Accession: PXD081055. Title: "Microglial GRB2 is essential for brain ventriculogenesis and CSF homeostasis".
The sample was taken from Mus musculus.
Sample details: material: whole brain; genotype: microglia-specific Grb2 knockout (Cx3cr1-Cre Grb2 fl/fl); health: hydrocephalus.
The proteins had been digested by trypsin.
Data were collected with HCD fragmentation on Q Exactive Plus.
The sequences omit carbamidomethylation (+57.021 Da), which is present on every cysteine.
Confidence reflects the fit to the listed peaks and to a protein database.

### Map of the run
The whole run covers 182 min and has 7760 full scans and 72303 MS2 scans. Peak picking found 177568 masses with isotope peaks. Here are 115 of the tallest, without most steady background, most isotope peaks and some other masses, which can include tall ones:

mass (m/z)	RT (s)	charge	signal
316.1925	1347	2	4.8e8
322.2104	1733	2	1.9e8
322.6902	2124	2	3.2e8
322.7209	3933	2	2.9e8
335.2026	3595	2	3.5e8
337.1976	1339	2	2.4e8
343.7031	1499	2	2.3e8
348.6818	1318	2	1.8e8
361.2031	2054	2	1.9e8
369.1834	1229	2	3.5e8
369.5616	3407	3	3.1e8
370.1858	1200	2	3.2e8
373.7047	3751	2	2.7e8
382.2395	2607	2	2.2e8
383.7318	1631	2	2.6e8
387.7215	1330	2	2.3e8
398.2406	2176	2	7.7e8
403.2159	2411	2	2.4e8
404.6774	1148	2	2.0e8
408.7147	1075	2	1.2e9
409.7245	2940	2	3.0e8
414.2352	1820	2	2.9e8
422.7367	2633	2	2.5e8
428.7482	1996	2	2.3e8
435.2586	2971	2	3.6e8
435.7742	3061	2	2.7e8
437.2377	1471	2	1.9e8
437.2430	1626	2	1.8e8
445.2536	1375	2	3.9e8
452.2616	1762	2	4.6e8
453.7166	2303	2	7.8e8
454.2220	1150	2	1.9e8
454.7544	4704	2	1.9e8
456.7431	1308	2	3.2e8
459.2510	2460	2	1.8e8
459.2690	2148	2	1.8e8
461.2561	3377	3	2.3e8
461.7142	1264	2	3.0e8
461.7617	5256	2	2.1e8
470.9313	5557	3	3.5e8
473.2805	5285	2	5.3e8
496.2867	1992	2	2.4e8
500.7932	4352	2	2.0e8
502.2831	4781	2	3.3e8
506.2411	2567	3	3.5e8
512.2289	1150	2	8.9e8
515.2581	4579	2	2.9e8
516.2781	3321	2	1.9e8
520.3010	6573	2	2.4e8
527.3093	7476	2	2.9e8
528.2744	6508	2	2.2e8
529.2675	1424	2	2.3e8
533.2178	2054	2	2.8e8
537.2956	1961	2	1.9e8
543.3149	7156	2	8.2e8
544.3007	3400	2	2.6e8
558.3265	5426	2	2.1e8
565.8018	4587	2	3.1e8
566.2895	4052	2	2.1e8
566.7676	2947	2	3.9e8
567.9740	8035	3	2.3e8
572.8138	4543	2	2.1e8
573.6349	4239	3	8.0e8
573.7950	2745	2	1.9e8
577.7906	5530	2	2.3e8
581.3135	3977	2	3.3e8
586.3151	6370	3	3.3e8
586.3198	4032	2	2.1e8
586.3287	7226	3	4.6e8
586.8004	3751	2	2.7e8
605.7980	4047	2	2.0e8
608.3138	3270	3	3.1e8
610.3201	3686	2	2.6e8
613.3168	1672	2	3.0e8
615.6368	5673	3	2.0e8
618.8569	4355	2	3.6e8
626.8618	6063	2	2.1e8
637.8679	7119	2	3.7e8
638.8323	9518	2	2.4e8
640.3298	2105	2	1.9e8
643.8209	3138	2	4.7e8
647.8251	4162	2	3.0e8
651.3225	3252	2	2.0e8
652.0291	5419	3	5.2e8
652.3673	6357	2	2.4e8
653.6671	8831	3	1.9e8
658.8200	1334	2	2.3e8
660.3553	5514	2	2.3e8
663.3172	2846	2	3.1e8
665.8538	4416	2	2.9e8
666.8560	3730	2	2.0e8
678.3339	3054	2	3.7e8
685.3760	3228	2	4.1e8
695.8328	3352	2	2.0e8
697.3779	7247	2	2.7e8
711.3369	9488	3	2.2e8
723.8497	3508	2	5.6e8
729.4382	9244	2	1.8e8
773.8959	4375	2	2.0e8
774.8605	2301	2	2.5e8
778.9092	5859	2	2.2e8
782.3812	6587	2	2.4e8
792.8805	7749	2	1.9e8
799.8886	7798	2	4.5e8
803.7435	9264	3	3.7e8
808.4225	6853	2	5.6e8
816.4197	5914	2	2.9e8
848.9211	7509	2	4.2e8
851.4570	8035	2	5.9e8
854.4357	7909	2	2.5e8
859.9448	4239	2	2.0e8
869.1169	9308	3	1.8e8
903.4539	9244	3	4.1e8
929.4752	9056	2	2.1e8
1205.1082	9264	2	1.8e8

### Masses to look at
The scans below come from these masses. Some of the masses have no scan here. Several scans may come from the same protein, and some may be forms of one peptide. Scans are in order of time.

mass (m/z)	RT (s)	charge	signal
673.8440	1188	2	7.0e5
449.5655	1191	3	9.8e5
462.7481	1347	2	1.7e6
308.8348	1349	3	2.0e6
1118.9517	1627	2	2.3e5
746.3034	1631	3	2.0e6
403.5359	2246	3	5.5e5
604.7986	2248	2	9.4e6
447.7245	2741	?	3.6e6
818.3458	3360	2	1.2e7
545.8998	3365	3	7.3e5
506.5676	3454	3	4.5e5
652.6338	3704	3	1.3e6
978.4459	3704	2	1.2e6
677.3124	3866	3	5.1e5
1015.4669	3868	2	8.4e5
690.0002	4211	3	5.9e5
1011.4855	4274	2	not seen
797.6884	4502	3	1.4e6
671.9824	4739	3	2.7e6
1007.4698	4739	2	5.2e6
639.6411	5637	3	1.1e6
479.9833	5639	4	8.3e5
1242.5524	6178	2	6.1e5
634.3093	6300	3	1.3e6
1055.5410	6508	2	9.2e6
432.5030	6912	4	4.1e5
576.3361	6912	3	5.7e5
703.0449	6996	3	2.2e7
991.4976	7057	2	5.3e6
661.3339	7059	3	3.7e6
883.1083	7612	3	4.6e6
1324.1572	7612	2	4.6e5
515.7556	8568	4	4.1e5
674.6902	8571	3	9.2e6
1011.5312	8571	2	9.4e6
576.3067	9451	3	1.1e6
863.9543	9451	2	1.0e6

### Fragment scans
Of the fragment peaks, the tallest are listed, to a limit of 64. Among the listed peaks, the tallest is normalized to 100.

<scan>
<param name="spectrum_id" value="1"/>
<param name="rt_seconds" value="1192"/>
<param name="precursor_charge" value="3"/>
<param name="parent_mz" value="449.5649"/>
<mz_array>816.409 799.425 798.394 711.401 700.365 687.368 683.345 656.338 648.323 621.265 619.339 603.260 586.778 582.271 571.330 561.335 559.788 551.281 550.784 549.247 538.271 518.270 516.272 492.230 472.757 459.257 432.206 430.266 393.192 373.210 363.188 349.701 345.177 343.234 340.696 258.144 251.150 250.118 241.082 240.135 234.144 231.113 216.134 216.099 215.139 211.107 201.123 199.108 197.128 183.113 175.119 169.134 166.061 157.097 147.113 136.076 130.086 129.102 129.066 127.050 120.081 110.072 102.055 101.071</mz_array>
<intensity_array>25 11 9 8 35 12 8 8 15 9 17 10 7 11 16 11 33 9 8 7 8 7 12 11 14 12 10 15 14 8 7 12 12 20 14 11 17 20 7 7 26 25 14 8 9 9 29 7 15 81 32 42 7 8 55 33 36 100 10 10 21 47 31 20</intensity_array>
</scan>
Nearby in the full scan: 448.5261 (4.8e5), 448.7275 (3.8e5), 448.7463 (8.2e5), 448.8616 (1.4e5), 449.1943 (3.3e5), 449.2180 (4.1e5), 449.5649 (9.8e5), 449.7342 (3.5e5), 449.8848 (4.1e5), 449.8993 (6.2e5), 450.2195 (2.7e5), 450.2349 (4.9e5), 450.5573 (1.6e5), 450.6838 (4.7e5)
Fragment assignments: y1 +K 147.113 | y3 +PV 343.234 | y4 +S 430.266 | y6 +EQ 687.368 | y7 +E 816.409 | y8++ +K 472.757 | y9++ +S 516.272 | y10++ +S 559.788 | y1-H2O 129.102 | y1-NH3 130.086 | y7-H2O 798.394 | y10-H2O++ 550.784 | b2-H2O 211.107 | a1 102.055 | a2 201.123 | internal-SKE 345.177 | internal-SSKE 432.206 | immonium Q 101.071 | y10-H2O++ iso1 551.281
Leading candidate: EVSSKEEQSPVK (prob. 99%)

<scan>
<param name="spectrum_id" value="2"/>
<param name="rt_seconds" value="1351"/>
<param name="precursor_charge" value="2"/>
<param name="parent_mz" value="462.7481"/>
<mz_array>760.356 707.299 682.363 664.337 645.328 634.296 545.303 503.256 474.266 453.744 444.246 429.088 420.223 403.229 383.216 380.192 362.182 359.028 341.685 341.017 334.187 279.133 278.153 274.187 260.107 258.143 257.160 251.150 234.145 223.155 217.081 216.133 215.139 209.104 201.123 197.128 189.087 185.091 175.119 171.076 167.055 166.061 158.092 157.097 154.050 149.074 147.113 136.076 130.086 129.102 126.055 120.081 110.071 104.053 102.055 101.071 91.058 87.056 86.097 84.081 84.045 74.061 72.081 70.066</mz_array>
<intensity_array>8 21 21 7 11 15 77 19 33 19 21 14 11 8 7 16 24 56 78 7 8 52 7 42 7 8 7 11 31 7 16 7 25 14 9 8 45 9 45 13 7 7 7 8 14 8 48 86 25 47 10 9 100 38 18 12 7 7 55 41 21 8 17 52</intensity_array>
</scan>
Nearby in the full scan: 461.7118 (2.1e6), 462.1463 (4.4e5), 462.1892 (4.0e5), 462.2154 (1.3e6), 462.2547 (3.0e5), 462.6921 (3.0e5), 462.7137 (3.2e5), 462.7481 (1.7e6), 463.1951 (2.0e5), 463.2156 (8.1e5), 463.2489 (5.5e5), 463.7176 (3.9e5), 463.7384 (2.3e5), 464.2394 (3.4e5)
Fragment assignments: y1 +R 175.119 | y2 +V 274.187 | y3 +E 403.229 | y4 +A 474.266 | y5 +A 545.303 | y6 +H 682.363 | y6++ 341.685 | b3 +ELH 380.192 | y1-NH3 158.092 | y2-NH3 257.160 | b3-H2O 362.182 | a1 102.055 | a2 215.139 | parent-H2O++ 453.744 | immonium V 72.081 | immonium E-H2O 84.045 | immonium L/I 86.097 | immonium H 110.071
Leading candidate: ELHAAEVR (prob. 99%)

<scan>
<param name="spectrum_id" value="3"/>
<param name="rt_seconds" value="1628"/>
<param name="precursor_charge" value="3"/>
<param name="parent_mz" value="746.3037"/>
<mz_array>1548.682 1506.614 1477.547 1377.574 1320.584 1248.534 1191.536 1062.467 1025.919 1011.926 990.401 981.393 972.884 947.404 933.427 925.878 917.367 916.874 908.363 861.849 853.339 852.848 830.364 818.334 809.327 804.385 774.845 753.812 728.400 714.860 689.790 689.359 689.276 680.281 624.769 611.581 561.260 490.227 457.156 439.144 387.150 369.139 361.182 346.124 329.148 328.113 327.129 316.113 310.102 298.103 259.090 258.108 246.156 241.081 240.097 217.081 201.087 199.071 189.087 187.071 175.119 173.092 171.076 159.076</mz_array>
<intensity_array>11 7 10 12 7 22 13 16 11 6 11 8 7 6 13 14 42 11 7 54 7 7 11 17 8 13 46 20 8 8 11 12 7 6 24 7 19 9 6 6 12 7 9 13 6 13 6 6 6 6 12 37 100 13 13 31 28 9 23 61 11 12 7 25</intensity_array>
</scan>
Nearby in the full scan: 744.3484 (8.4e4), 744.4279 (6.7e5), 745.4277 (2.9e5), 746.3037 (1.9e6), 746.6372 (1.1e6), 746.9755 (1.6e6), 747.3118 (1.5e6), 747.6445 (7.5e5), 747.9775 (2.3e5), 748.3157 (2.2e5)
Fragment assignments: y1 +R 175.119 | y2 +A 246.156 | y3 +D 361.182 | y4 +E 490.227 | y5 +A 561.260 | y6 +K 689.359 | y7 +D 804.385 | y8 +E 933.427 | y9 +E 1062.467 | y11 +GE 1248.534 | y11++ 624.769 | y12 +E 1377.574 | y13 +E 1506.614 | y13++ 753.812 | y14++ +E 818.334 | y15++ +S 861.849 | y16++ +Q 925.878 | y17++ +E 990.401 | y18++ +A 1025.919 | b2 +GE 187.071 | b3 +A 258.108 | b4 +E 387.150 | y12-H2O++ 680.281 | y14-H2O++ 809.327 | y15-H2O++ 852.848 | y15-NH3++ 853.339 | y16-H2O++ 916.874 | y16-NH3++ 917.367 | y17-H2O++ 981.393 | b3-H2O 240.097 | b4-H2O 369.139 | a2 159.076 | internal-EA-CO 173.092 | internal-SE-CO 189.087 | internal-SE-H2O 199.071 | internal-EA 201.087 | internal-SE 217.081 | internal-EE-H2O 241.081 | internal-EE 259.090 | internal-EEG-H2O 298.103 | internal-EEG 316.113 | internal-SEE-H2O 328.113 | internal-AEQ 329.148 | internal-SEE 346.124
Leading candidate: GEAEQSEEEGEEEDKAEDAR (prob. 99%)

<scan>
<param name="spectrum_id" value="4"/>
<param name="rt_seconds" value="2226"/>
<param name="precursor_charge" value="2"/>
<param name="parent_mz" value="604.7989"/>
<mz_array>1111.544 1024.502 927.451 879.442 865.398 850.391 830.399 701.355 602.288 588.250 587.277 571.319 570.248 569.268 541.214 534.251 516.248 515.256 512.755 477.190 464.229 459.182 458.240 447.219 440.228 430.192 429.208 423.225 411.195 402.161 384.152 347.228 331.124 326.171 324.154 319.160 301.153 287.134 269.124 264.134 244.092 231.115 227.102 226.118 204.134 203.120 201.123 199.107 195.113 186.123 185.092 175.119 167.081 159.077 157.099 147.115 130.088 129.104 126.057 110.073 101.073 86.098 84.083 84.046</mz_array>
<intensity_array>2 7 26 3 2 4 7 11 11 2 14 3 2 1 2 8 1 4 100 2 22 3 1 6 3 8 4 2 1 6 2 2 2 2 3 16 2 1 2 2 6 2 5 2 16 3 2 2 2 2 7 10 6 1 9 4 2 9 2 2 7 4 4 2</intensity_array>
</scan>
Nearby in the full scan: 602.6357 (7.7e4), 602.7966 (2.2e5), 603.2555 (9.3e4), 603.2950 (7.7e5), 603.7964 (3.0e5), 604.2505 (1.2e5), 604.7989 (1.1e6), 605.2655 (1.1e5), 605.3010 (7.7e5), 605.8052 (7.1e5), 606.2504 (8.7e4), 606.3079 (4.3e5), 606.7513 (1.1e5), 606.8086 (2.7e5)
Fragment assignments: y1 +R 175.119 | y4 +PAD 458.240 | y5 +G 515.256 | y6 +S 602.288 | y7 +V 701.355 | y8 +E 830.399 | y9 +P 927.451 | y9++ 464.229 | y10 +P 1024.502 | y10++ 512.755 | y11 +S 1111.544 | b2 +PS 185.092 | y4-H2O 440.228 | b2-H2O 167.081 | b3-H2O 264.134 | a2 157.099 | internal-PP 195.113 | internal-PE-CO 199.107 | internal-GPA 226.118 | internal-PE 227.102 | internal-PPE 324.154 | internal-PEV 326.171 | internal-PPEV 423.225
Leading candidate: PSPPEVSGPADR (prob. 99%)

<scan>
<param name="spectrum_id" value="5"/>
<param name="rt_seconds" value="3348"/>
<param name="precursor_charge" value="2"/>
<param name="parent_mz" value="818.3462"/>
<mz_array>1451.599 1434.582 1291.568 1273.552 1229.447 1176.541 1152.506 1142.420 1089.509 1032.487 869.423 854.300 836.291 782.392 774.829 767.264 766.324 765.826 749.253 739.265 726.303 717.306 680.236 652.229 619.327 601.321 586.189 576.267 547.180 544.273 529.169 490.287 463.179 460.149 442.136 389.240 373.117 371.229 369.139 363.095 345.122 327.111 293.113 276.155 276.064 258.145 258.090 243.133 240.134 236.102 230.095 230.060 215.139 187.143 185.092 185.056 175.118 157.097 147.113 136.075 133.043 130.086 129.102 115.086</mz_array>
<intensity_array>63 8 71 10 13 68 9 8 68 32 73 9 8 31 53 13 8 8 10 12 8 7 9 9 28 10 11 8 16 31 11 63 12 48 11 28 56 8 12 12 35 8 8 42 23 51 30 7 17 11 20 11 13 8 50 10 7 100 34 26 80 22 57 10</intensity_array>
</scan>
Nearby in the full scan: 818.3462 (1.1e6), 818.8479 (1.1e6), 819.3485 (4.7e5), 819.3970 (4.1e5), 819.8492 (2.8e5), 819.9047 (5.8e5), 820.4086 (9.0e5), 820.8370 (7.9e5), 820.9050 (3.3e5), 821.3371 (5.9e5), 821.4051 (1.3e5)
Fragment assignments: y1 +K 147.113 | y2 +E 276.155 | y3 +I 389.240 | y4 +T 490.287 | y5 +E 619.327 | y6 +Y 782.392 | y7 +S 869.423 | y8 +Y 1032.487 | y9 +G 1089.509 | y10 +S 1176.541 | y11 +D 1291.568 | y12 +C 1451.599 | y12++ 726.303 | y13++ +P 774.829 | b2 +SP 185.092 | b3 +C 345.122 | b4 +D 460.149 | b5 +S 547.180 | b7 +GY 767.264 | b8 +S 854.300 | y1-H2O 129.102 | y1-NH3 130.086 | y2-H2O 258.145 | y3-H2O 371.229 | y5-H2O 601.321 | y11-H2O 1273.552 | y12-NH3 1434.582 | y13-H2O++ 765.826 | b3-H2O 327.111 | b4-H2O 442.136 | b5-H2O 529.169 | b6-H2O 586.189 | b7-H2O 749.253 | b8-H2O 836.291 | b11-H2O 1229.447 | a2 157.097 | internal-TI-CO 187.143 | internal-TI 215.139 | internal-PC-CO 230.095 | internal-IE 243.133 | internal-PC 258.090 | internal-CD 276.064 | internal-YE 293.113 | internal-CDS 363.095 | internal-PCD 373.117 | internal-PCDSGY 680.236 | immonium C(cam) 133.043 | immonium Y 136.075 | y13-H2O++ iso1 766.324
Leading candidate: SPCDSGYSYETIEK (prob. 99%)

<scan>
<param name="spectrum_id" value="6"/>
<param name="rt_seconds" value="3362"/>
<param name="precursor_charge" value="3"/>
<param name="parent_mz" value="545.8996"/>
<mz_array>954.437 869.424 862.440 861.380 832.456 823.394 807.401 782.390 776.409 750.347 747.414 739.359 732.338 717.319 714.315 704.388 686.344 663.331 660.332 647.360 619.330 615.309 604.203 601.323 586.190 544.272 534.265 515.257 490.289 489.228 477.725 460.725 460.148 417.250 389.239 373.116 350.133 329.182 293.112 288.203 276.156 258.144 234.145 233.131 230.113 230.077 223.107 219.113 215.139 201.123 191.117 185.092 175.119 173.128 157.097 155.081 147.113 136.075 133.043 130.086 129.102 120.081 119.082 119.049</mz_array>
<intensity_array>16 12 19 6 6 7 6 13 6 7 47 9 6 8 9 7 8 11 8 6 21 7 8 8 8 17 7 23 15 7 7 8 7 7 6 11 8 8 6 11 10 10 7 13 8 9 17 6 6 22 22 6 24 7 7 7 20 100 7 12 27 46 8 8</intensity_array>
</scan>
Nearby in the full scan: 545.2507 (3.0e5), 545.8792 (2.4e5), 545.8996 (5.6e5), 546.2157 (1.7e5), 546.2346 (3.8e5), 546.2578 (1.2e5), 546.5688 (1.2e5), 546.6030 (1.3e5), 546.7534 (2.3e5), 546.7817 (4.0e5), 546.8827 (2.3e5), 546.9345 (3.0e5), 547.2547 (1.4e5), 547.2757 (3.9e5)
Same neutral mass as scan 5, at another charge and at about the same time. Recurring here: scan 5's b4, y1, y2, y3, y4, y5, y6 and y7.
Fragment assignments: y1 +K 147.113 | y2 +E 276.156 | y3 +I 389.239 | y4 +T 490.289 | y5 +E 619.330 | y6 +Y 782.390 | y7 +S 869.424 | b2 +SP 185.092 | b4 +CD 460.148 | b6 +SG 604.203 | y1-H2O 129.102 | y1-NH3 130.086 | y2-H2O 258.144 | y5-H2O 601.323 | b6-H2O 586.190 | a2 157.097 | internal-PCD 373.116 | immonium C(cam) 133.043 | immonium Y 136.075
Leading candidate: SPCDSGYSYETIEK (prob. 99%)

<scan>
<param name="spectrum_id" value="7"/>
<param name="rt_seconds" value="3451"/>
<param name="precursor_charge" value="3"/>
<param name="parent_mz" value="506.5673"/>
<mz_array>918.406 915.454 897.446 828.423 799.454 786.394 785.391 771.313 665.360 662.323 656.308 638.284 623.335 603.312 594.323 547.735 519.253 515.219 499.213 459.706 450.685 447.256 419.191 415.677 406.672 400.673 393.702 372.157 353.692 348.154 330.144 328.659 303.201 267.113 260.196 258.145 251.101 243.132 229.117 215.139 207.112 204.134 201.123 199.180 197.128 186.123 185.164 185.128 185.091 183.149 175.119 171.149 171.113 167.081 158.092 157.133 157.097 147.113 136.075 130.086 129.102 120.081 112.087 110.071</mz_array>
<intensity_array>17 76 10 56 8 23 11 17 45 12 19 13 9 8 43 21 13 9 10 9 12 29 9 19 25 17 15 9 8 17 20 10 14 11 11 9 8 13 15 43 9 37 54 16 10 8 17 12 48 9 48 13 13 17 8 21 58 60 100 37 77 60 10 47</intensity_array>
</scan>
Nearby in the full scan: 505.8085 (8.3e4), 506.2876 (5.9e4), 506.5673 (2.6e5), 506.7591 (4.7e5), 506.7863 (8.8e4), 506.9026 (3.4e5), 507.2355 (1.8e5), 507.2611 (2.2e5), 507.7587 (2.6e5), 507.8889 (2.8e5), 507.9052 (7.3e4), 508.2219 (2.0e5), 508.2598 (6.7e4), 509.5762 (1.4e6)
Fragment assignments: y1 +R 175.119 | y4 +EQS 519.253 | y5 +H 656.308 | y5++ 328.659 | y7 +FD 918.406 | y7++ 459.706 | y10++ +DLE 638.284 | b2 +LE 243.132 | y1-NH3 158.092 | y8-H2O++ 515.219 | a2 215.139 | immonium H 110.071 | immonium R-NH3 112.087 | immonium F 120.081
Leading candidate: LEDLEFDHEQSR (prob. 90%)

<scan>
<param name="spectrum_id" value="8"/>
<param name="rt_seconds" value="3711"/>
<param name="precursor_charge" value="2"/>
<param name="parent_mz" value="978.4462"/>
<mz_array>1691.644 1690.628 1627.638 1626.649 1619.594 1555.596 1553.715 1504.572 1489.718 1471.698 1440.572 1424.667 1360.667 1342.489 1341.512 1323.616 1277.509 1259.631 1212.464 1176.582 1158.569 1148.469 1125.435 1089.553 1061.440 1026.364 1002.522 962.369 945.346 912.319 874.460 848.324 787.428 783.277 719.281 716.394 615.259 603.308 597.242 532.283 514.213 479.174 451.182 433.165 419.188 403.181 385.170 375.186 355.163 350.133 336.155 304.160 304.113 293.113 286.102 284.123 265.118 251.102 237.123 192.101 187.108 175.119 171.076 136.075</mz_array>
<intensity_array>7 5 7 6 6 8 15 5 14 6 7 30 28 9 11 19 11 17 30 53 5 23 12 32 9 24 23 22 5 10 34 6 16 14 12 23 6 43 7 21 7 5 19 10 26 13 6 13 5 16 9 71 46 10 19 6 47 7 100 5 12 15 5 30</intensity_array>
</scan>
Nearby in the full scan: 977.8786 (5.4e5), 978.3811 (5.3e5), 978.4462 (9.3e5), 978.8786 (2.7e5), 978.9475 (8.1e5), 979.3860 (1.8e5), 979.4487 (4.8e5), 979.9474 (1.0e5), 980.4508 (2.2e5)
Fragment assignments: y1 +R 175.119 | y2 +E 304.160 | y3 +D 419.188 | y5 +AL 603.308 | y6 +L 716.394 | y7 +A 787.428 | y8 +S 874.460 | y9 +Q 1002.522 | y10 +S 1089.553 | y11 +S 1176.582 | y12 +M[+15.9949] 1323.616 | y13 +T 1424.667 | y14 +E 1553.715 | b3 +TSD 304.113 | b4 +V 403.181 | y11-H2O 1158.569 | y13-CH4SO 1360.667 | y14-CH4SO 1489.718 | b2-H2O 171.076 | b3-H2O 286.102 | b4-H2O 385.170 | b5-H2O 514.213 | b6-H2O 615.259 | a4 375.186
Leading candidate: TSDVETM[+15.9949]SSQSALALDER (prob. 99%)

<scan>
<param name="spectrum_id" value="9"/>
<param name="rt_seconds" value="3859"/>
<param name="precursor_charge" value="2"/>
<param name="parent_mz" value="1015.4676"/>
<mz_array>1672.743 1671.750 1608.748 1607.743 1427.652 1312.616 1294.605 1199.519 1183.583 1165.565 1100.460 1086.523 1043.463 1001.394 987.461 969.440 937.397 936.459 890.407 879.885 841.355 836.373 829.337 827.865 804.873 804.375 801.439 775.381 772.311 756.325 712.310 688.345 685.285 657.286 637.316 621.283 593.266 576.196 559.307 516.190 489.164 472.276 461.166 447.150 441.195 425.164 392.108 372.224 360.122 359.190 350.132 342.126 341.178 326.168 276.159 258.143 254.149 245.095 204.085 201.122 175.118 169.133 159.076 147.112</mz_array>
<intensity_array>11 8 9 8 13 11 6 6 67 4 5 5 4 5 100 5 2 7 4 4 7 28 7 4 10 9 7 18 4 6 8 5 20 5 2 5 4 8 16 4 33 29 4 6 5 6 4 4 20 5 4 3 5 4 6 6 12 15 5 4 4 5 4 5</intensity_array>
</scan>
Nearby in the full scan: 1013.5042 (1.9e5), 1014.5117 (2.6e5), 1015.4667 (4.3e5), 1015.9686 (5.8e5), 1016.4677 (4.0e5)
Fragment assignments: y1 +K 147.112 | y2 +E 276.159 | y4 +PV 472.276 | y5 +S 559.307 | y6 +E 688.345 | y7 +S 775.381 | y8 +D 890.407 | y9 +P 987.461 | y10 +V 1086.523 | y11 +P 1183.583 | y12 +E 1312.616 | y13 +D 1427.652 | y15 +PM[+15.9949] 1671.750 | y15++ 836.373 | y16++ +S 879.885 | b2 +AS 159.076 | b4 +LS 359.190 | b10 1043.463 | y2-H2O 258.143 | y9-H2O 969.440 | y11-H2O 1165.565 | y12-H2O 1294.605 | y15-CH4SO 1607.743 | y15-CH4SO++ 804.375 | y15-NH3++ 827.865 | b3-H2O 254.149 | b4-H2O 341.178 | b8-H2O 829.337 | internal-SL 201.122 | internal-PM[+15.9949] 245.095 | internal-EPV 326.168 | internal-DEP 342.126 | internal-PM[+15.9949]D 360.122 | internal-M[+15.9949]DE 392.108 | internal-DEPV 441.195 | internal-SPM[+15.9949]D 447.150 | internal-PM[+15.9949]DE 489.164 | internal-PDSES 516.190 | internal-PM[+15.9949]DEPV 685.285 | y15-CH4SO++ iso1 804.873 | y15-CH4SO iso1 1608.748 | y15 iso1 1672.743
Leading candidate: ASLSPM[+15.9949]DEPVPDSESPVEK (prob. 99%)

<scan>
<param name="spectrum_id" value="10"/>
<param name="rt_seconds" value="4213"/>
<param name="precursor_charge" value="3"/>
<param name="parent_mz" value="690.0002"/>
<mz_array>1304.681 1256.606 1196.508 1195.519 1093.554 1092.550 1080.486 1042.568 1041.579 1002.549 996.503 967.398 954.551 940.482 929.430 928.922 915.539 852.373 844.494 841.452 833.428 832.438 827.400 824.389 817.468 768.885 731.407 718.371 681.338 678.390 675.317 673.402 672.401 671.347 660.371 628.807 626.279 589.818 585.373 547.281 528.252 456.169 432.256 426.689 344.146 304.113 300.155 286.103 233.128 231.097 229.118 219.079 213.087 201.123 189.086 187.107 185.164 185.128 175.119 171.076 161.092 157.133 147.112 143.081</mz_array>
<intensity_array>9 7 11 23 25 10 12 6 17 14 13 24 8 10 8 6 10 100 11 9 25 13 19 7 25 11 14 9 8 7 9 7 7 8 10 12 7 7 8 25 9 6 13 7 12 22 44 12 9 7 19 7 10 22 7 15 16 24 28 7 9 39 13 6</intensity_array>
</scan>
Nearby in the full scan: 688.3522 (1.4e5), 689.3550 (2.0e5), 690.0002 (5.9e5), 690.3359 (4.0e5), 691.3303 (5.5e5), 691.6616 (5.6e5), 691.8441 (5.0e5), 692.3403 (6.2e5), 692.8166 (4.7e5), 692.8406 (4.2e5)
Fragment assignments: y1 +K 147.112 | y3 +ER 432.256 | y4 +D 547.281 | y5 +L 660.371 | y6 +A 731.407 | y7 +L 844.494 | y8 +A 915.539 | y9 +S 1002.549 | y12 +SSQ 1304.681 | y13++ +M 718.371 | y14++ +T 768.885 | b2 +TS 189.086 | b3 +D 304.113 | y15-H2O++ 824.389 | b2-H2O 171.076 | b3-H2O 286.103 | a2 161.092 | internal-ALD 300.155 | internal-DVE 344.146
Leading candidate: TSDVETMSSQSALALDERK (prob. 99%)

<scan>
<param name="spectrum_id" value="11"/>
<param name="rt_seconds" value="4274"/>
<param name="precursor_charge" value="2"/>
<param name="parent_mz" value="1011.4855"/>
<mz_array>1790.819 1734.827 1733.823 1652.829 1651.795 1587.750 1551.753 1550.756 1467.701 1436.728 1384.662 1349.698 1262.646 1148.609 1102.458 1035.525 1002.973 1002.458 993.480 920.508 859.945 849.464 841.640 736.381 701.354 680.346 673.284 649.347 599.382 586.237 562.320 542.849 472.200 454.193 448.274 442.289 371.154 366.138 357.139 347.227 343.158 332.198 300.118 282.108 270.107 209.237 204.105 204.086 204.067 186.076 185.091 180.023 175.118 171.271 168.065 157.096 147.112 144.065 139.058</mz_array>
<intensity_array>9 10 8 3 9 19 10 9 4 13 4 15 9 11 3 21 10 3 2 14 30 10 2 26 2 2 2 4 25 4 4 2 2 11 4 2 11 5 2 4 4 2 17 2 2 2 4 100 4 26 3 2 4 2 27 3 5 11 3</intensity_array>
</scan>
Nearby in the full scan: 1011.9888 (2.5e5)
Fragment assignments: y1 +K 147.112 | y3 +SL 347.227 | y4 +T 448.274 | y5 +N 562.320 | y6 +S 649.347 | y7 +S 736.381 | y8 +L 849.464 | y9 +A 920.508 | y10 +D 1035.525 | y11 +L 1148.609 | y12 +N 1262.646 | y13 +S 1349.698 | y14 +S 1436.728 | y15 +N 1550.756 | y16 +T 1651.795 | b2 +PS 185.091 | b3 +D 300.118 | b4 +A 371.154 | b5 +T 472.200 | b6 +N 586.237 | b7 +S 673.284 | b11 1102.458 | b3-H2O 282.108 | b5-H2O 454.193 | a2 157.096 | a4 343.158 | parent-NH3++ 1002.973 | y15 iso1 1551.753
Leading candidate: PSDATNSSNLDALSSNTSLK (prob. 99%)

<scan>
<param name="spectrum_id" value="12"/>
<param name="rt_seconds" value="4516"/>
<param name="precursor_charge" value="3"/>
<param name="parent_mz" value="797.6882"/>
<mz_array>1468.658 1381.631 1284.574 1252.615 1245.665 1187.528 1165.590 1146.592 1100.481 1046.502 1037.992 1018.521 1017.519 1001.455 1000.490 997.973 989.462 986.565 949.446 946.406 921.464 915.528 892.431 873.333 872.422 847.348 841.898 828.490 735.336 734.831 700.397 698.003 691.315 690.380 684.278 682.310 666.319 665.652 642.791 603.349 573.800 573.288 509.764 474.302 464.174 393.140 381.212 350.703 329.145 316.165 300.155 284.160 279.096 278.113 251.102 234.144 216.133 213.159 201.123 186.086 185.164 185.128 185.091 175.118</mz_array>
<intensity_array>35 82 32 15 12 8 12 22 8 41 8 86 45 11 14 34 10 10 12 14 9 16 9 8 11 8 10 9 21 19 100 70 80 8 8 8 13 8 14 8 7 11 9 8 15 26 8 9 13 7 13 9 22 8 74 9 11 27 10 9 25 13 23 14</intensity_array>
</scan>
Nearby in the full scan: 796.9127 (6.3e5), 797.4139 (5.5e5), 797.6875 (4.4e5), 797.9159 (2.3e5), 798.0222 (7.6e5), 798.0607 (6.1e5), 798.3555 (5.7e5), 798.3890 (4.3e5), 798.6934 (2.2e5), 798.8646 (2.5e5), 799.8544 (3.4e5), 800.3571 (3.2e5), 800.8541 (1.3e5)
Fragment assignments: y2 +SK 234.144 | y3 +F 381.212 | y9 1100.481 | y10 +S 1187.528 | y11 +P 1284.574 | y11++ 642.791 | y12 +P 1381.631 | y12++ 691.315 | y13 +S 1468.658 | y13++ 734.831 | y15++ +TI 841.898 | b2 +DY 279.096 | b3 +N 393.140 | b4 +A 464.174 | y2-H2O 216.133 | y12-H2O++ 682.310 | a2 251.102 | y13++ iso1 735.336
Leading candidate: DYNASASTISPPSSMEEDKFSK (prob. 90%)

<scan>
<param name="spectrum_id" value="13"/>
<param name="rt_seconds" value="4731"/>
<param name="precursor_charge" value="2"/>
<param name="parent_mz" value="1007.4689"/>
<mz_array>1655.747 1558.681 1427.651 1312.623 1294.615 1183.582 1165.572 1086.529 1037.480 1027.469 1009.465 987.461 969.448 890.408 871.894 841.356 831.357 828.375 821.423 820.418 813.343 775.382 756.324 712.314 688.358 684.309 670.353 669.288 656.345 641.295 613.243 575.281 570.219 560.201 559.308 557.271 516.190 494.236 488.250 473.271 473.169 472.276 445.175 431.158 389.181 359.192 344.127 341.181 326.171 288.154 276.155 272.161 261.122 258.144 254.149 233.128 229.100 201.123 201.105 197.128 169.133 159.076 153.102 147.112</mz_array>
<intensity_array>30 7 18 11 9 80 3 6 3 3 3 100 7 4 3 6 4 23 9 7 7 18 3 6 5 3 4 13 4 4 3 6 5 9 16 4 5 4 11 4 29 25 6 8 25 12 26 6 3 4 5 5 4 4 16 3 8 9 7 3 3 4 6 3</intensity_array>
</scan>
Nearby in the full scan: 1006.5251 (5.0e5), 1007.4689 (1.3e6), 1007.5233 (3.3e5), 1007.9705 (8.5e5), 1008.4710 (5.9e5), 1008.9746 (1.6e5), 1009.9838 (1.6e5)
Against scan 9, the neutral mass is about 16.00 Da lighter. Shared peaks include that scan's y5, y7, y8, y9, y10, y11, y12 and y13. Shifted by that mass, divided by the ion's charge: scan 9's b10 to 1027.469, y15 to 1655.747, y15++ to 828.375, y16++ to 871.894.
Fragment assignments: y1 +K 147.112 | y2 +E 276.155 | y4 +PV 472.276 | y5 +S 559.308 | y7 +SE 775.382 | y8 +D 890.408 | y9 +P 987.461 | y9++ 494.236 | y10 +V 1086.529 | y11 +P 1183.582 | y12 +E 1312.623 | y13 +D 1427.651 | y14 +M 1558.681 | y15 +P 1655.747 | y15++ 828.375 | y16++ +S 871.894 | b2 +AS 159.076 | b3 +L 272.161 | b4 +S 359.192 | b8 831.357 | b10 +PV 1027.469 | y2-H2O 258.144 | y9-H2O 969.448 | y11-H2O 1165.572 | y12-H2O 1294.615 | b3-H2O 254.149 | b4-H2O 341.181 | b8-H2O 813.343 | b10-H2O 1009.465 | internal-PV-CO 169.133 | internal-PV 197.128 | internal-PM-CO 201.105 | internal-SL 201.123 | internal-PM 229.100 | internal-SLS 288.154 | internal-EPV 326.171 | internal-PMD 344.127 | internal-SPMD 431.158 | internal-PMDE 473.169 | internal-PDSES 516.190 | internal-PMDEP 570.219 | internal-PDSESP 613.243 | internal-PMDEPV 669.288
Leading candidate: ASLSPMDEPVPDSESPVEK (prob. 99%)

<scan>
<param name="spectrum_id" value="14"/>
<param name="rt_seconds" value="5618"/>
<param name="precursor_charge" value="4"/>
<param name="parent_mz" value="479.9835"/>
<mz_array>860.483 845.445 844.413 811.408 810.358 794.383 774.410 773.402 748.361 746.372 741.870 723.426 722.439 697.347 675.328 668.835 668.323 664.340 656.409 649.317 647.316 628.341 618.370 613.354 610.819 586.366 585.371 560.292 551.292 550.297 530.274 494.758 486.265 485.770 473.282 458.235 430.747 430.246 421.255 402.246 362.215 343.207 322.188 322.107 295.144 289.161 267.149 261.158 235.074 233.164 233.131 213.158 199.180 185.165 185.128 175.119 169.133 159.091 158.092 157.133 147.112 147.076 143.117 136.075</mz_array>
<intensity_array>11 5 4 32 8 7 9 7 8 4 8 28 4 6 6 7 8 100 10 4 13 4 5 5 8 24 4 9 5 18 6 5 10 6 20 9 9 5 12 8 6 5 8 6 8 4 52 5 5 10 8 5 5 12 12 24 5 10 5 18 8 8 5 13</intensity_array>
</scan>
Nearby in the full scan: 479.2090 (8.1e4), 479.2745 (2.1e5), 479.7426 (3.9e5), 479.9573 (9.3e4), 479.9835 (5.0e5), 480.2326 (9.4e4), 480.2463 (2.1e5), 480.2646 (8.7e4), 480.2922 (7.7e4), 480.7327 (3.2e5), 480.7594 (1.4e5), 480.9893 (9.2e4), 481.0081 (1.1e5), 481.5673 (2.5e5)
Fragment assignments: y1 +R 175.119 | y2 +N 289.161 | y3 +L 402.246 | y4 +A 473.282 | y5 +L 586.366 | y6 +H 723.426 | y6++ 362.215 | y7 +H 860.483 | y7++ 430.747 | y9++ +MQ 560.292 | y10++ +T 610.819 | y12++ +FD 741.870 | b3 +SSM[+15.9949] 322.107 | y1-NH3 158.092 | y8-NH3++ 486.265 | a2 147.076 | internal-HLA 322.188
Leading candidate: SSM[+15.9949]LFDTMQHHLALNR (prob. 99%)

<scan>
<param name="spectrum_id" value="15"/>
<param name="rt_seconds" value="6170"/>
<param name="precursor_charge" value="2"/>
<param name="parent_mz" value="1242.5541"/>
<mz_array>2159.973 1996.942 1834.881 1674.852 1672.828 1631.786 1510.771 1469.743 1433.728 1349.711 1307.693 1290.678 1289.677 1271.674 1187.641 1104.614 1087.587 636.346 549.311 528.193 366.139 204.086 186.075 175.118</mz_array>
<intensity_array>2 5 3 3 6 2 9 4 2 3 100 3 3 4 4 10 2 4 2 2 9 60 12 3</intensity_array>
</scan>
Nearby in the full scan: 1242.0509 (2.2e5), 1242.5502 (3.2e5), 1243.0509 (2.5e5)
Fragment assignments: y1 +R 175.118 | y4 +NFI 549.311 | y5 +S 636.346 | HexNAc-H2O oxonium 186.075 | HexNAc oxonium 204.086 | HexHexNAc oxonium 366.139 | Hex2HexNAc oxonium 528.193 | Y0 1104.614 | Y1 1307.693 | Y2 1510.771 | Y3 1672.828 | Y4 1834.881 | Y5 1996.942
Leading candidate: GIAN[+1378.4757]LSNFIR as its M+1 isotope (prob. 90%)

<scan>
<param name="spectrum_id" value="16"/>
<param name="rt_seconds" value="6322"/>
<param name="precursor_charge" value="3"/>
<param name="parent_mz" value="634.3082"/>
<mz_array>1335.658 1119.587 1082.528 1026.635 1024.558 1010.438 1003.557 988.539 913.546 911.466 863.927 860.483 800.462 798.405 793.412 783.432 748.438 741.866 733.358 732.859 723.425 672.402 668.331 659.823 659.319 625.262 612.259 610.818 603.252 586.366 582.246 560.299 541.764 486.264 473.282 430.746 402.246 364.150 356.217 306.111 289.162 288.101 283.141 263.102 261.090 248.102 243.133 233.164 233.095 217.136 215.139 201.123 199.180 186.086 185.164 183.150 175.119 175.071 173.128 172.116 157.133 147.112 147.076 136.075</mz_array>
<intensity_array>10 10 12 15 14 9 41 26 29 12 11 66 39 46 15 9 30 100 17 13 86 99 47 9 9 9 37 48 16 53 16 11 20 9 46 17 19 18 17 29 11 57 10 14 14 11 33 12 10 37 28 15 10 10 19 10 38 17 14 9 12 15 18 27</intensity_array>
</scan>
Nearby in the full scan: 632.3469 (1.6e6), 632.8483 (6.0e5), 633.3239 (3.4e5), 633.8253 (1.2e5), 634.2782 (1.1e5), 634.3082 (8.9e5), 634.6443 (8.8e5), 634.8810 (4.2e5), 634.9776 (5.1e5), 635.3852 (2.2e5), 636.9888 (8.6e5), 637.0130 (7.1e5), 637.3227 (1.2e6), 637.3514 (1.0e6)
Compared with scan 14, this peptide measures about 16.00 Da lighter. The peaks in common include scan 14's y4, y5, y6, y7, y7++, y9++, y10++ and y12++. Moved by the same mass: that scan's b3 to 306.111.
Fragment assignments: y1 +R 175.119 | y2 +N 289.162 | y3 +L 402.246 | y4 +A 473.282 | y5 +L 586.366 | y6 +H 723.425 | y7 +H 860.483 | y7++ 430.746 | y8 +Q 988.539 | y9 +M 1119.587 | y9++ 560.299 | y10++ +T 610.818 | y11 +D 1335.658 | y11++ 668.331 | y12++ +F 741.866 | y13++ +L 798.405 | y14++ +M 863.927 | b2 +SS 175.071 | b3 +M 306.111 | y8-NH3++ 486.264 | y11-NH3++ 659.823 | y12-H2O++ 732.859 | y12-NH3++ 733.358 | b3-H2O 288.101 | a2 147.076 | internal-TM 233.095 | internal-FD 263.102 | internal-FDT 364.150
Leading candidate: SSMLFDTMQHHLALNR (prob. 99%)
Likely interfering peptide: ELLLQPVTISR [z=2] - b2 243.133 | b3 356.217 | y6 672.402 | y7 800.462 | y8 913.546 | y9 1026.635

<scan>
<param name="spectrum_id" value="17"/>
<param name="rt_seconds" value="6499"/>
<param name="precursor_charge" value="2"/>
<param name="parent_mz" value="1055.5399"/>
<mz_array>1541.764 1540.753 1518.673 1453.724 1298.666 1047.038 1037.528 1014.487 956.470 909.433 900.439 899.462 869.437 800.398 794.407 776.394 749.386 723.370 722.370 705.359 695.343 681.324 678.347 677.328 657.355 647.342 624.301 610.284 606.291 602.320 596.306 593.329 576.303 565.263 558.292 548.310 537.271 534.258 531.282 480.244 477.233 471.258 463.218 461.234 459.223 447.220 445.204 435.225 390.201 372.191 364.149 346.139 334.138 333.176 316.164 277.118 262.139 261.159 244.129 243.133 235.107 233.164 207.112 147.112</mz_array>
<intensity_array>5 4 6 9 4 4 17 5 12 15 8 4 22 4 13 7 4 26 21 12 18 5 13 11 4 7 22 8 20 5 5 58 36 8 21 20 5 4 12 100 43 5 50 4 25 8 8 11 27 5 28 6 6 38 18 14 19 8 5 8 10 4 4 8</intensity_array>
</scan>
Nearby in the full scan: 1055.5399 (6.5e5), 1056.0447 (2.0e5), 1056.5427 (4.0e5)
Fragment assignments: y1 +K 147.112 | y7 800.398 | y8 +V 899.462 | y9 +D 1014.487 | y13 1453.724 | y14 +S 1540.753 | b5 471.258 | b7 +VS 657.355 | y6-H2O 695.343 | b13-NH3++ 647.342 | b18-NH3++ 900.439 | parent-NH3++ 1047.038 | y14 iso1 1541.764
Leading candidate: KLGGDVSPTQIDVSQFGSFK (prob. 90%)

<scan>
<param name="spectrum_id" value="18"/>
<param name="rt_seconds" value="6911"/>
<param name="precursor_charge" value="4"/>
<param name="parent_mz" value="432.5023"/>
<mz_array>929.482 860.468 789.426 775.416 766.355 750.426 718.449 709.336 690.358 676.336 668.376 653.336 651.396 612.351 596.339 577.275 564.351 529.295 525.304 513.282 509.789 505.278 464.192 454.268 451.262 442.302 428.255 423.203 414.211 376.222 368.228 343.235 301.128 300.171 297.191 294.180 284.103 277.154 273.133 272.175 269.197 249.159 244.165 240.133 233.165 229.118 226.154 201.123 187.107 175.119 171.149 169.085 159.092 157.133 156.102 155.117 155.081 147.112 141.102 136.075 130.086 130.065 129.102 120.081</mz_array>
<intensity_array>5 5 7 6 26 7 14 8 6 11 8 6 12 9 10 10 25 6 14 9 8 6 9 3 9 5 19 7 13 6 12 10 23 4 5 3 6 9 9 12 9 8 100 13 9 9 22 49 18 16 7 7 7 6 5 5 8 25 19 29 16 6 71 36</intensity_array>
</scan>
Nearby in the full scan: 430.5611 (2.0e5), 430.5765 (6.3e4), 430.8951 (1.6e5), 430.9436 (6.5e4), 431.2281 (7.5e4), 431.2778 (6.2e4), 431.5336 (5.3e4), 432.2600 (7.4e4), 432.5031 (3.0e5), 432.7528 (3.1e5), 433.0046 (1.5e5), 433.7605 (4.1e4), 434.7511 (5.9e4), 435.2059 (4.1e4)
Fragment assignments: y1 +K 147.112 | y2 +P 244.165 | y3 +V 343.235 | y4 +V 442.302 | y6 +YL 718.449 | y7++ +H 428.255 | y8++ +Y 509.789 | b2 +DI 229.118 | b4 +KP 454.268 | b5 +A 525.304 | b6 +A 596.339 | b9++ +LYH 505.278 | y1-H2O 129.102 | y1-NH3 130.086 | y2-H2O 226.154 | a2 201.123 | internal-PAA 240.133 | internal-KPA 297.191 | internal-KPAA 368.228 | internal-YLV 376.222 | internal-LYH 414.211 | internal-YHY 464.192 | internal-HYLV 513.282 | internal-LYHY 577.275 | internal-PAALYH 653.336 | immonium Y 136.075
Leading candidate: DIKPAALYHYLVVPK (prob. 99%)

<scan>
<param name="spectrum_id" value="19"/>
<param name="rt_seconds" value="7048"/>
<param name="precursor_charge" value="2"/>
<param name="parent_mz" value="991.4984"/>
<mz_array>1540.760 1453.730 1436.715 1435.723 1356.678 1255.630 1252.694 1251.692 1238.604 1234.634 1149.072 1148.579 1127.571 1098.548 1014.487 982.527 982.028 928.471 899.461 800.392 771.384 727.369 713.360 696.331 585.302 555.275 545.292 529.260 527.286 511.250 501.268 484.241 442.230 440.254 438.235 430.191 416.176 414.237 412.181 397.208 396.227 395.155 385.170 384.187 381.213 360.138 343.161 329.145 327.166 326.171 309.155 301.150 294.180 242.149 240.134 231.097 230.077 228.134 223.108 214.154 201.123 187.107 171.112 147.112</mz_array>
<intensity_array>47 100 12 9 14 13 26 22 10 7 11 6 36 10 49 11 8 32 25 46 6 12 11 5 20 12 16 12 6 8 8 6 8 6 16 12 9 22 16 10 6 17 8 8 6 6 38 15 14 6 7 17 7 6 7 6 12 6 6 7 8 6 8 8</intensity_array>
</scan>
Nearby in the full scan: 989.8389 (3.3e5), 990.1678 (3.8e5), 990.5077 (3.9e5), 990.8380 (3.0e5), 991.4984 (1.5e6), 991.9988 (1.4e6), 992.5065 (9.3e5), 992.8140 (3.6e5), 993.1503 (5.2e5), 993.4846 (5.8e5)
Against scan 17, the neutral mass is about 128.08 Da lighter. Shared peaks include that scan's y1, y7, y8, y9, y13 and y14. Moved by the same mass: that scan's b7 to 529.260 (b6 here).
Fragment assignments: y1 +K 147.112 | y2 +F 294.180 | y3 +S 381.213 | y4 +G 438.235 | y5 +F 585.302 | y6 +Q 713.360 | y7 +S 800.392 | y8 +V 899.461 | y9 +D 1014.487 | y10 +I 1127.571 | y11 +Q 1255.630 | y12 +T 1356.678 | y13 +P 1453.730 | y14 +S 1540.760 | b2 +LG 171.112 | b3 +G 228.134 | b4 +D 343.161 | b5 +V 442.230 | b6 +S 529.260 | y6-NH3 696.331 | y11-NH3 1238.604 | y13-H2O 1435.723 | y13-NH3 1436.715 | b6-H2O 511.250 | a5 414.237 | a6 501.268 | internal-VS 187.107 | internal-QI-CO 214.154 | internal-GGD 230.077 | internal-QI 242.149 | internal-PTQ-H2O 309.155 | internal-PTQ 327.166 | internal-GGDV 329.145 | internal-DVSQ 430.191 | internal-PTQID 555.275
Leading candidate: LGGDVSPTQIDVSQFGSFK (prob. 99%)

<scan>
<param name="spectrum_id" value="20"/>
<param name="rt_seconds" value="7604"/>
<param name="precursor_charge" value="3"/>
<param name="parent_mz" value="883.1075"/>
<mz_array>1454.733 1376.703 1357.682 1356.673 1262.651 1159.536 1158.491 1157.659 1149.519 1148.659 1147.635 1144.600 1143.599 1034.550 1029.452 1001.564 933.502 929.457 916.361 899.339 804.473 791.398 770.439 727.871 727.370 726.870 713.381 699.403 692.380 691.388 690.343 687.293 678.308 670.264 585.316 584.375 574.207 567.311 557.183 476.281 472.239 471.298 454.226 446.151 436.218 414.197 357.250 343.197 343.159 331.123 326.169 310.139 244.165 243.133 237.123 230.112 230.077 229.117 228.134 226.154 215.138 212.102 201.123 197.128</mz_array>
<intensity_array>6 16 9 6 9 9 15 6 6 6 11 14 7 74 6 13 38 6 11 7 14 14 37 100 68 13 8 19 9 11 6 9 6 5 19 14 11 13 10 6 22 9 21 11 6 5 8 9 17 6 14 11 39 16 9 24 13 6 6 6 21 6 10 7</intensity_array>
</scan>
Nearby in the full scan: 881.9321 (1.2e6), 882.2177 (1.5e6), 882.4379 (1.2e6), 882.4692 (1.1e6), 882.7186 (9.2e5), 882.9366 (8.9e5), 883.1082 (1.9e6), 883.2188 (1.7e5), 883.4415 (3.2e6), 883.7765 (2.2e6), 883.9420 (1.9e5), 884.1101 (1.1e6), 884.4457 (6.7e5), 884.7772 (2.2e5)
Fragment assignments: y2 +PK 244.165 | y3 +L 357.250 | y5 +LN 584.375 | y6 +D 699.403 | y7 +A 770.439 | y8 +Y 933.502 | y9 +T 1034.550 | y10 +I 1147.635 | y11 +D 1262.651 | y12 +N 1376.703 | b2 +EI 243.133 | b4 +TQ 472.239 | b6 +IQ 713.381 | b8 +DT 929.457 | y2-H2O 226.154 | b3-H2O 326.169 | b4-H2O 454.226 | b5-H2O 567.311 | a2 215.138 | internal-DI-CO 201.123 | internal-TQ-H2O 212.102 | internal-IN 228.134 | internal-DI 229.117 | internal-ND 230.077 | internal-TQ 230.112 | internal-DTN 331.123 | internal-NDI 343.159 | internal-ITQ 343.197 | internal-ADLN 414.197 | internal-DTND 446.151
Leading candidate: EITQIQDTNDINDITYADLNLPK (prob. 99%)

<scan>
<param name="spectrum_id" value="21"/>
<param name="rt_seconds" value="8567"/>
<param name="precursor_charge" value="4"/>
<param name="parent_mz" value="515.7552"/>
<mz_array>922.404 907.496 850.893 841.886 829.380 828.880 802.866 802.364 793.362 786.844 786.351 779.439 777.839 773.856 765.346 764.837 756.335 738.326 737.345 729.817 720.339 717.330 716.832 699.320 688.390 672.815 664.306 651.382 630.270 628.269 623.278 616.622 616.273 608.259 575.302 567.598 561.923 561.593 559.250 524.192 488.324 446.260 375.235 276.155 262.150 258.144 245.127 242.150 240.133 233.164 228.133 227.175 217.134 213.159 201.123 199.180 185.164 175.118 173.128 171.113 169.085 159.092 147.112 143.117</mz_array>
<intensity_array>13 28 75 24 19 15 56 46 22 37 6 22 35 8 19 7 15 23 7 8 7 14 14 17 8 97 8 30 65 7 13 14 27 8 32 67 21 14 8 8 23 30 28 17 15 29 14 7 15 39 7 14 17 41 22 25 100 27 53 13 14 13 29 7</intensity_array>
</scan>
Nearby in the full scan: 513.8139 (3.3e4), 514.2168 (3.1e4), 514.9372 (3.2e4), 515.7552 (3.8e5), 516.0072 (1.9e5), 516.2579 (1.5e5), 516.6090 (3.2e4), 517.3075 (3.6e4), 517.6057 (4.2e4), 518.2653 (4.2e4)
Fragment assignments: no assignments
Leading candidate: no confident match

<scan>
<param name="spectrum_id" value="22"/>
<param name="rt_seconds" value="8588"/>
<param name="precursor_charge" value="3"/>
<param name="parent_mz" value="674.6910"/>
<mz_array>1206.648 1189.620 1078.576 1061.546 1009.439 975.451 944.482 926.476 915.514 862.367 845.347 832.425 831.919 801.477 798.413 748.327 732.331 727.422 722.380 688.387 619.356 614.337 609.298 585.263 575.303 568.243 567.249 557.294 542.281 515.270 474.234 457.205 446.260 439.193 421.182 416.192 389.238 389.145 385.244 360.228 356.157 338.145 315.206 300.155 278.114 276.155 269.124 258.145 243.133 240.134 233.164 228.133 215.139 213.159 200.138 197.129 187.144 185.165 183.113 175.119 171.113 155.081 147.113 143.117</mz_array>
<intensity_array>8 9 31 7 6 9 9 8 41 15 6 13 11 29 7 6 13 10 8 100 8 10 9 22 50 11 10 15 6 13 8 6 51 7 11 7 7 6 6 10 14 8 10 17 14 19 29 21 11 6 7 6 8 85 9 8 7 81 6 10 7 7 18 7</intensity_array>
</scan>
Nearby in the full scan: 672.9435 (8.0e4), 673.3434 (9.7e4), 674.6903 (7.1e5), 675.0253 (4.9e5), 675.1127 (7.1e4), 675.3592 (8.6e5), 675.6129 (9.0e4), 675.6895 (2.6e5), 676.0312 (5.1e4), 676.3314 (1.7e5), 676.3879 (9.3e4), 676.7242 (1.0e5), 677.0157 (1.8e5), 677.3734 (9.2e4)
Fragment assignments: y1 +K 147.113 | y2 +E 276.155 | y3 +L 389.238 | y4 +G 446.260 | y5 +E 575.303 | y6 +L 688.387 | y7 +I 801.477 | y8 +N 915.514 | y9 +Y 1078.576 | y15++ 831.919 | b2 +VL 213.159 | b3 +F 360.228 | b9 944.482 | y2-H2O 258.145 | y5-H2O 557.294 | y9-NH3 1061.546 | b8-H2O 798.413 | b9-H2O 926.476 | a2 185.165 | internal-GL-CO 143.117 | internal-PG 155.081 | internal-GL 171.113 | internal-NI-CO 200.138 | internal-LE-CO 215.139 | internal-NI 228.133 | internal-LE 243.133 | internal-PGN 269.124 | internal-YN 278.114 | internal-LEG 300.155 | internal-PGNS 356.157 | internal-FPGN 416.192 | internal-PGNST 457.205 | internal-PGNSTQ 585.263 | y15++ iso1 832.425
Leading candidate: VLFPGNSTQYNILEGLEK (prob. 99%)

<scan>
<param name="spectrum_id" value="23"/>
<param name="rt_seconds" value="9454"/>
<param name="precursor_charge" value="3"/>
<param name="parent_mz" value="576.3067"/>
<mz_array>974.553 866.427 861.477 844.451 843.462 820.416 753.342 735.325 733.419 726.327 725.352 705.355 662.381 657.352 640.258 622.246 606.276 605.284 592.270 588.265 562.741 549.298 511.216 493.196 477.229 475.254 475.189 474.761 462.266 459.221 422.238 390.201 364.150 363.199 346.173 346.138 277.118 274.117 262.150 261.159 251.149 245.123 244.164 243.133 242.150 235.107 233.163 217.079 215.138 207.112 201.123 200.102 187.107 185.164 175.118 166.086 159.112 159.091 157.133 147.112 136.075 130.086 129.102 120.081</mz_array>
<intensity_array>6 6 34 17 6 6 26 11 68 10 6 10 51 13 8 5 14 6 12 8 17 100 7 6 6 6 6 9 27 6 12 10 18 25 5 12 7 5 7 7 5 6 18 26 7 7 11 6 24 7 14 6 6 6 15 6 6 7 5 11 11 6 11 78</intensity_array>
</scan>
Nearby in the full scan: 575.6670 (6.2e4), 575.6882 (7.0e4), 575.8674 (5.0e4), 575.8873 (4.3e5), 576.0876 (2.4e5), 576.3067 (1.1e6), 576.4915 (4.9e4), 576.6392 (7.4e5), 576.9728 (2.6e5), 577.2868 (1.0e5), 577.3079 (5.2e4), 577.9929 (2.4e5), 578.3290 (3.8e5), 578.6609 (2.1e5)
Fragment assignments: y1 +R 175.118 | y2 +S 262.150 | y3 +T 363.199 | y4 +V 462.266 | y5 +S 549.298 | y6 +L 662.381 | y7 +A 733.419 | y8 +Q 861.477 | y9 +I 974.553 | b2 +IE 243.133 | b3 +F 390.201 | b4 +S 477.229 | b5 +E 606.276 | b6 +F 753.342 | b7 +I 866.427 | y2-NH3 245.123 | y3-NH3 346.173 | y8-H2O 843.462 | y8-NH3 844.451 | y8-H2O++ 422.238 | b4-H2O 459.221 | b5-H2O 588.265 | a2 215.138 | a6 725.352 | internal-SV-CO 159.112 | internal-SV 187.107 | internal-QA 200.102 | internal-LS 201.123 | internal-FS-CO 207.112 | internal-FI-CO 233.163 | internal-FS 235.107 | internal-IQ 242.150 | internal-FI 261.159 | internal-EF 277.118 | internal-EFS-H2O 346.138 | internal-EFS 364.150 | internal-FSEF 511.216 | immonium F 120.081
Leading candidate: IEFSEFIQALSVTSR (prob. 99%)

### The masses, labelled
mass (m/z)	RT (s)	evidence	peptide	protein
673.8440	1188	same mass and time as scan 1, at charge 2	EVSSKEEQSPVK	Map1b
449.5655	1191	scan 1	EVSSKEEQSPVK	Map1b
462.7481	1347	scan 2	ELHAAEVR	Stmn3
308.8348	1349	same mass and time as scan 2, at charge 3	ELHAAEVR	Stmn3
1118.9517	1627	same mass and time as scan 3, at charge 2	GEAEQSEEEGEEEDKAEDAR	Map1b
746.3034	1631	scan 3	GEAEQSEEEGEEEDKAEDAR	Map1b
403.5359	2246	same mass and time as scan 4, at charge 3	PSPPEVSGPADR	Sirpa
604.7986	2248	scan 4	PSPPEVSGPADR	Sirpa
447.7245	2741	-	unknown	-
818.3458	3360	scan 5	SPCDSGYSYETIEK	Map1b
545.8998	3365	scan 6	SPCDSGYSYETIEK	Map1b
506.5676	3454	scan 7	LEDLEFDHEQSR	Bicd1
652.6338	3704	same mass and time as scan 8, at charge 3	TSDVETM[+15.9949]SSQSALALDER	Map1b
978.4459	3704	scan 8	TSDVETM[+15.9949]SSQSALALDER	Map1b
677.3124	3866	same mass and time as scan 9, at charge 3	ASLSPM[+15.9949]DEPVPDSESPVEK	Map1b
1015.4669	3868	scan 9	ASLSPM[+15.9949]DEPVPDSESPVEK	Map1b
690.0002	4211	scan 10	TSDVETMSSQSALALDERK	Map1b
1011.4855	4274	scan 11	PSDATNSSNLDALSSNTSLK	Mmgt1
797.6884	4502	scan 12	DYNASASTISPPSSMEEDKFSK	Map1b
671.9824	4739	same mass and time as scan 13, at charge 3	ASLSPMDEPVPDSESPVEK	Map1b
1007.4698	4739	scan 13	ASLSPMDEPVPDSESPVEK	Map1b
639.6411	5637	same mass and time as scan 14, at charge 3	SSM[+15.9949]LFDTMQHHLALNR	Map1b
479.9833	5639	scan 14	SSM[+15.9949]LFDTMQHHLALNR	Map1b
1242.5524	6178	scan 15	GIAN[+1378.4757]LSNFIR as its M+1 isotope	Sirpa
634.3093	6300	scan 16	SSMLFDTMQHHLALNR	Map1b
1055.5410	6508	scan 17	KLGGDVSPTQIDVSQFGSFK	Map1b
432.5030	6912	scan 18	DIKPAALYHYLVVPK	Hint3
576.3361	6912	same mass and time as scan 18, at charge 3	DIKPAALYHYLVVPK	Hint3
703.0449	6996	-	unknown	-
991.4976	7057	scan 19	LGGDVSPTQIDVSQFGSFK	Map1b
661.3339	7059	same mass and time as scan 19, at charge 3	LGGDVSPTQIDVSQFGSFK	Map1b
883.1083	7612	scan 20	EITQIQDTNDINDITYADLNLPK	a variant or close relative of Sirpa
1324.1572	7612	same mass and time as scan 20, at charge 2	EITQIQDTNDINDITYADLNLPK	a variant or close relative of Sirpa
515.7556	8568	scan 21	unknown	-
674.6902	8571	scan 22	VLFPGNSTQYNILEGLEK	Map1b
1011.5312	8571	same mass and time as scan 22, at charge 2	VLFPGNSTQYNILEGLEK	Map1b
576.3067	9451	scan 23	IEFSEFIQALSVTSR	Ncs1
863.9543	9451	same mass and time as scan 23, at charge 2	IEFSEFIQALSVTSR	Ncs1

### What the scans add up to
- Scans 1, 3, 5, 6, 8, 9, 10, 12, 13, 14, 16, 17, 19 and 22: 11 peptides of Microtubule-associated protein 1B (Map1b, P14873). These scans cover residues 487-504, 606-617, 1008-1027, 1195-1216, 1370-1388, 1473-1510, 1830-1845 and 1911-1924 of its 2464 residues.
- Scans 4, 15 and 20: 3 peptides of Tyrosine-protein phosphatase non-receptor type substrate 1 (Sirpa, P97797) or of its close relatives.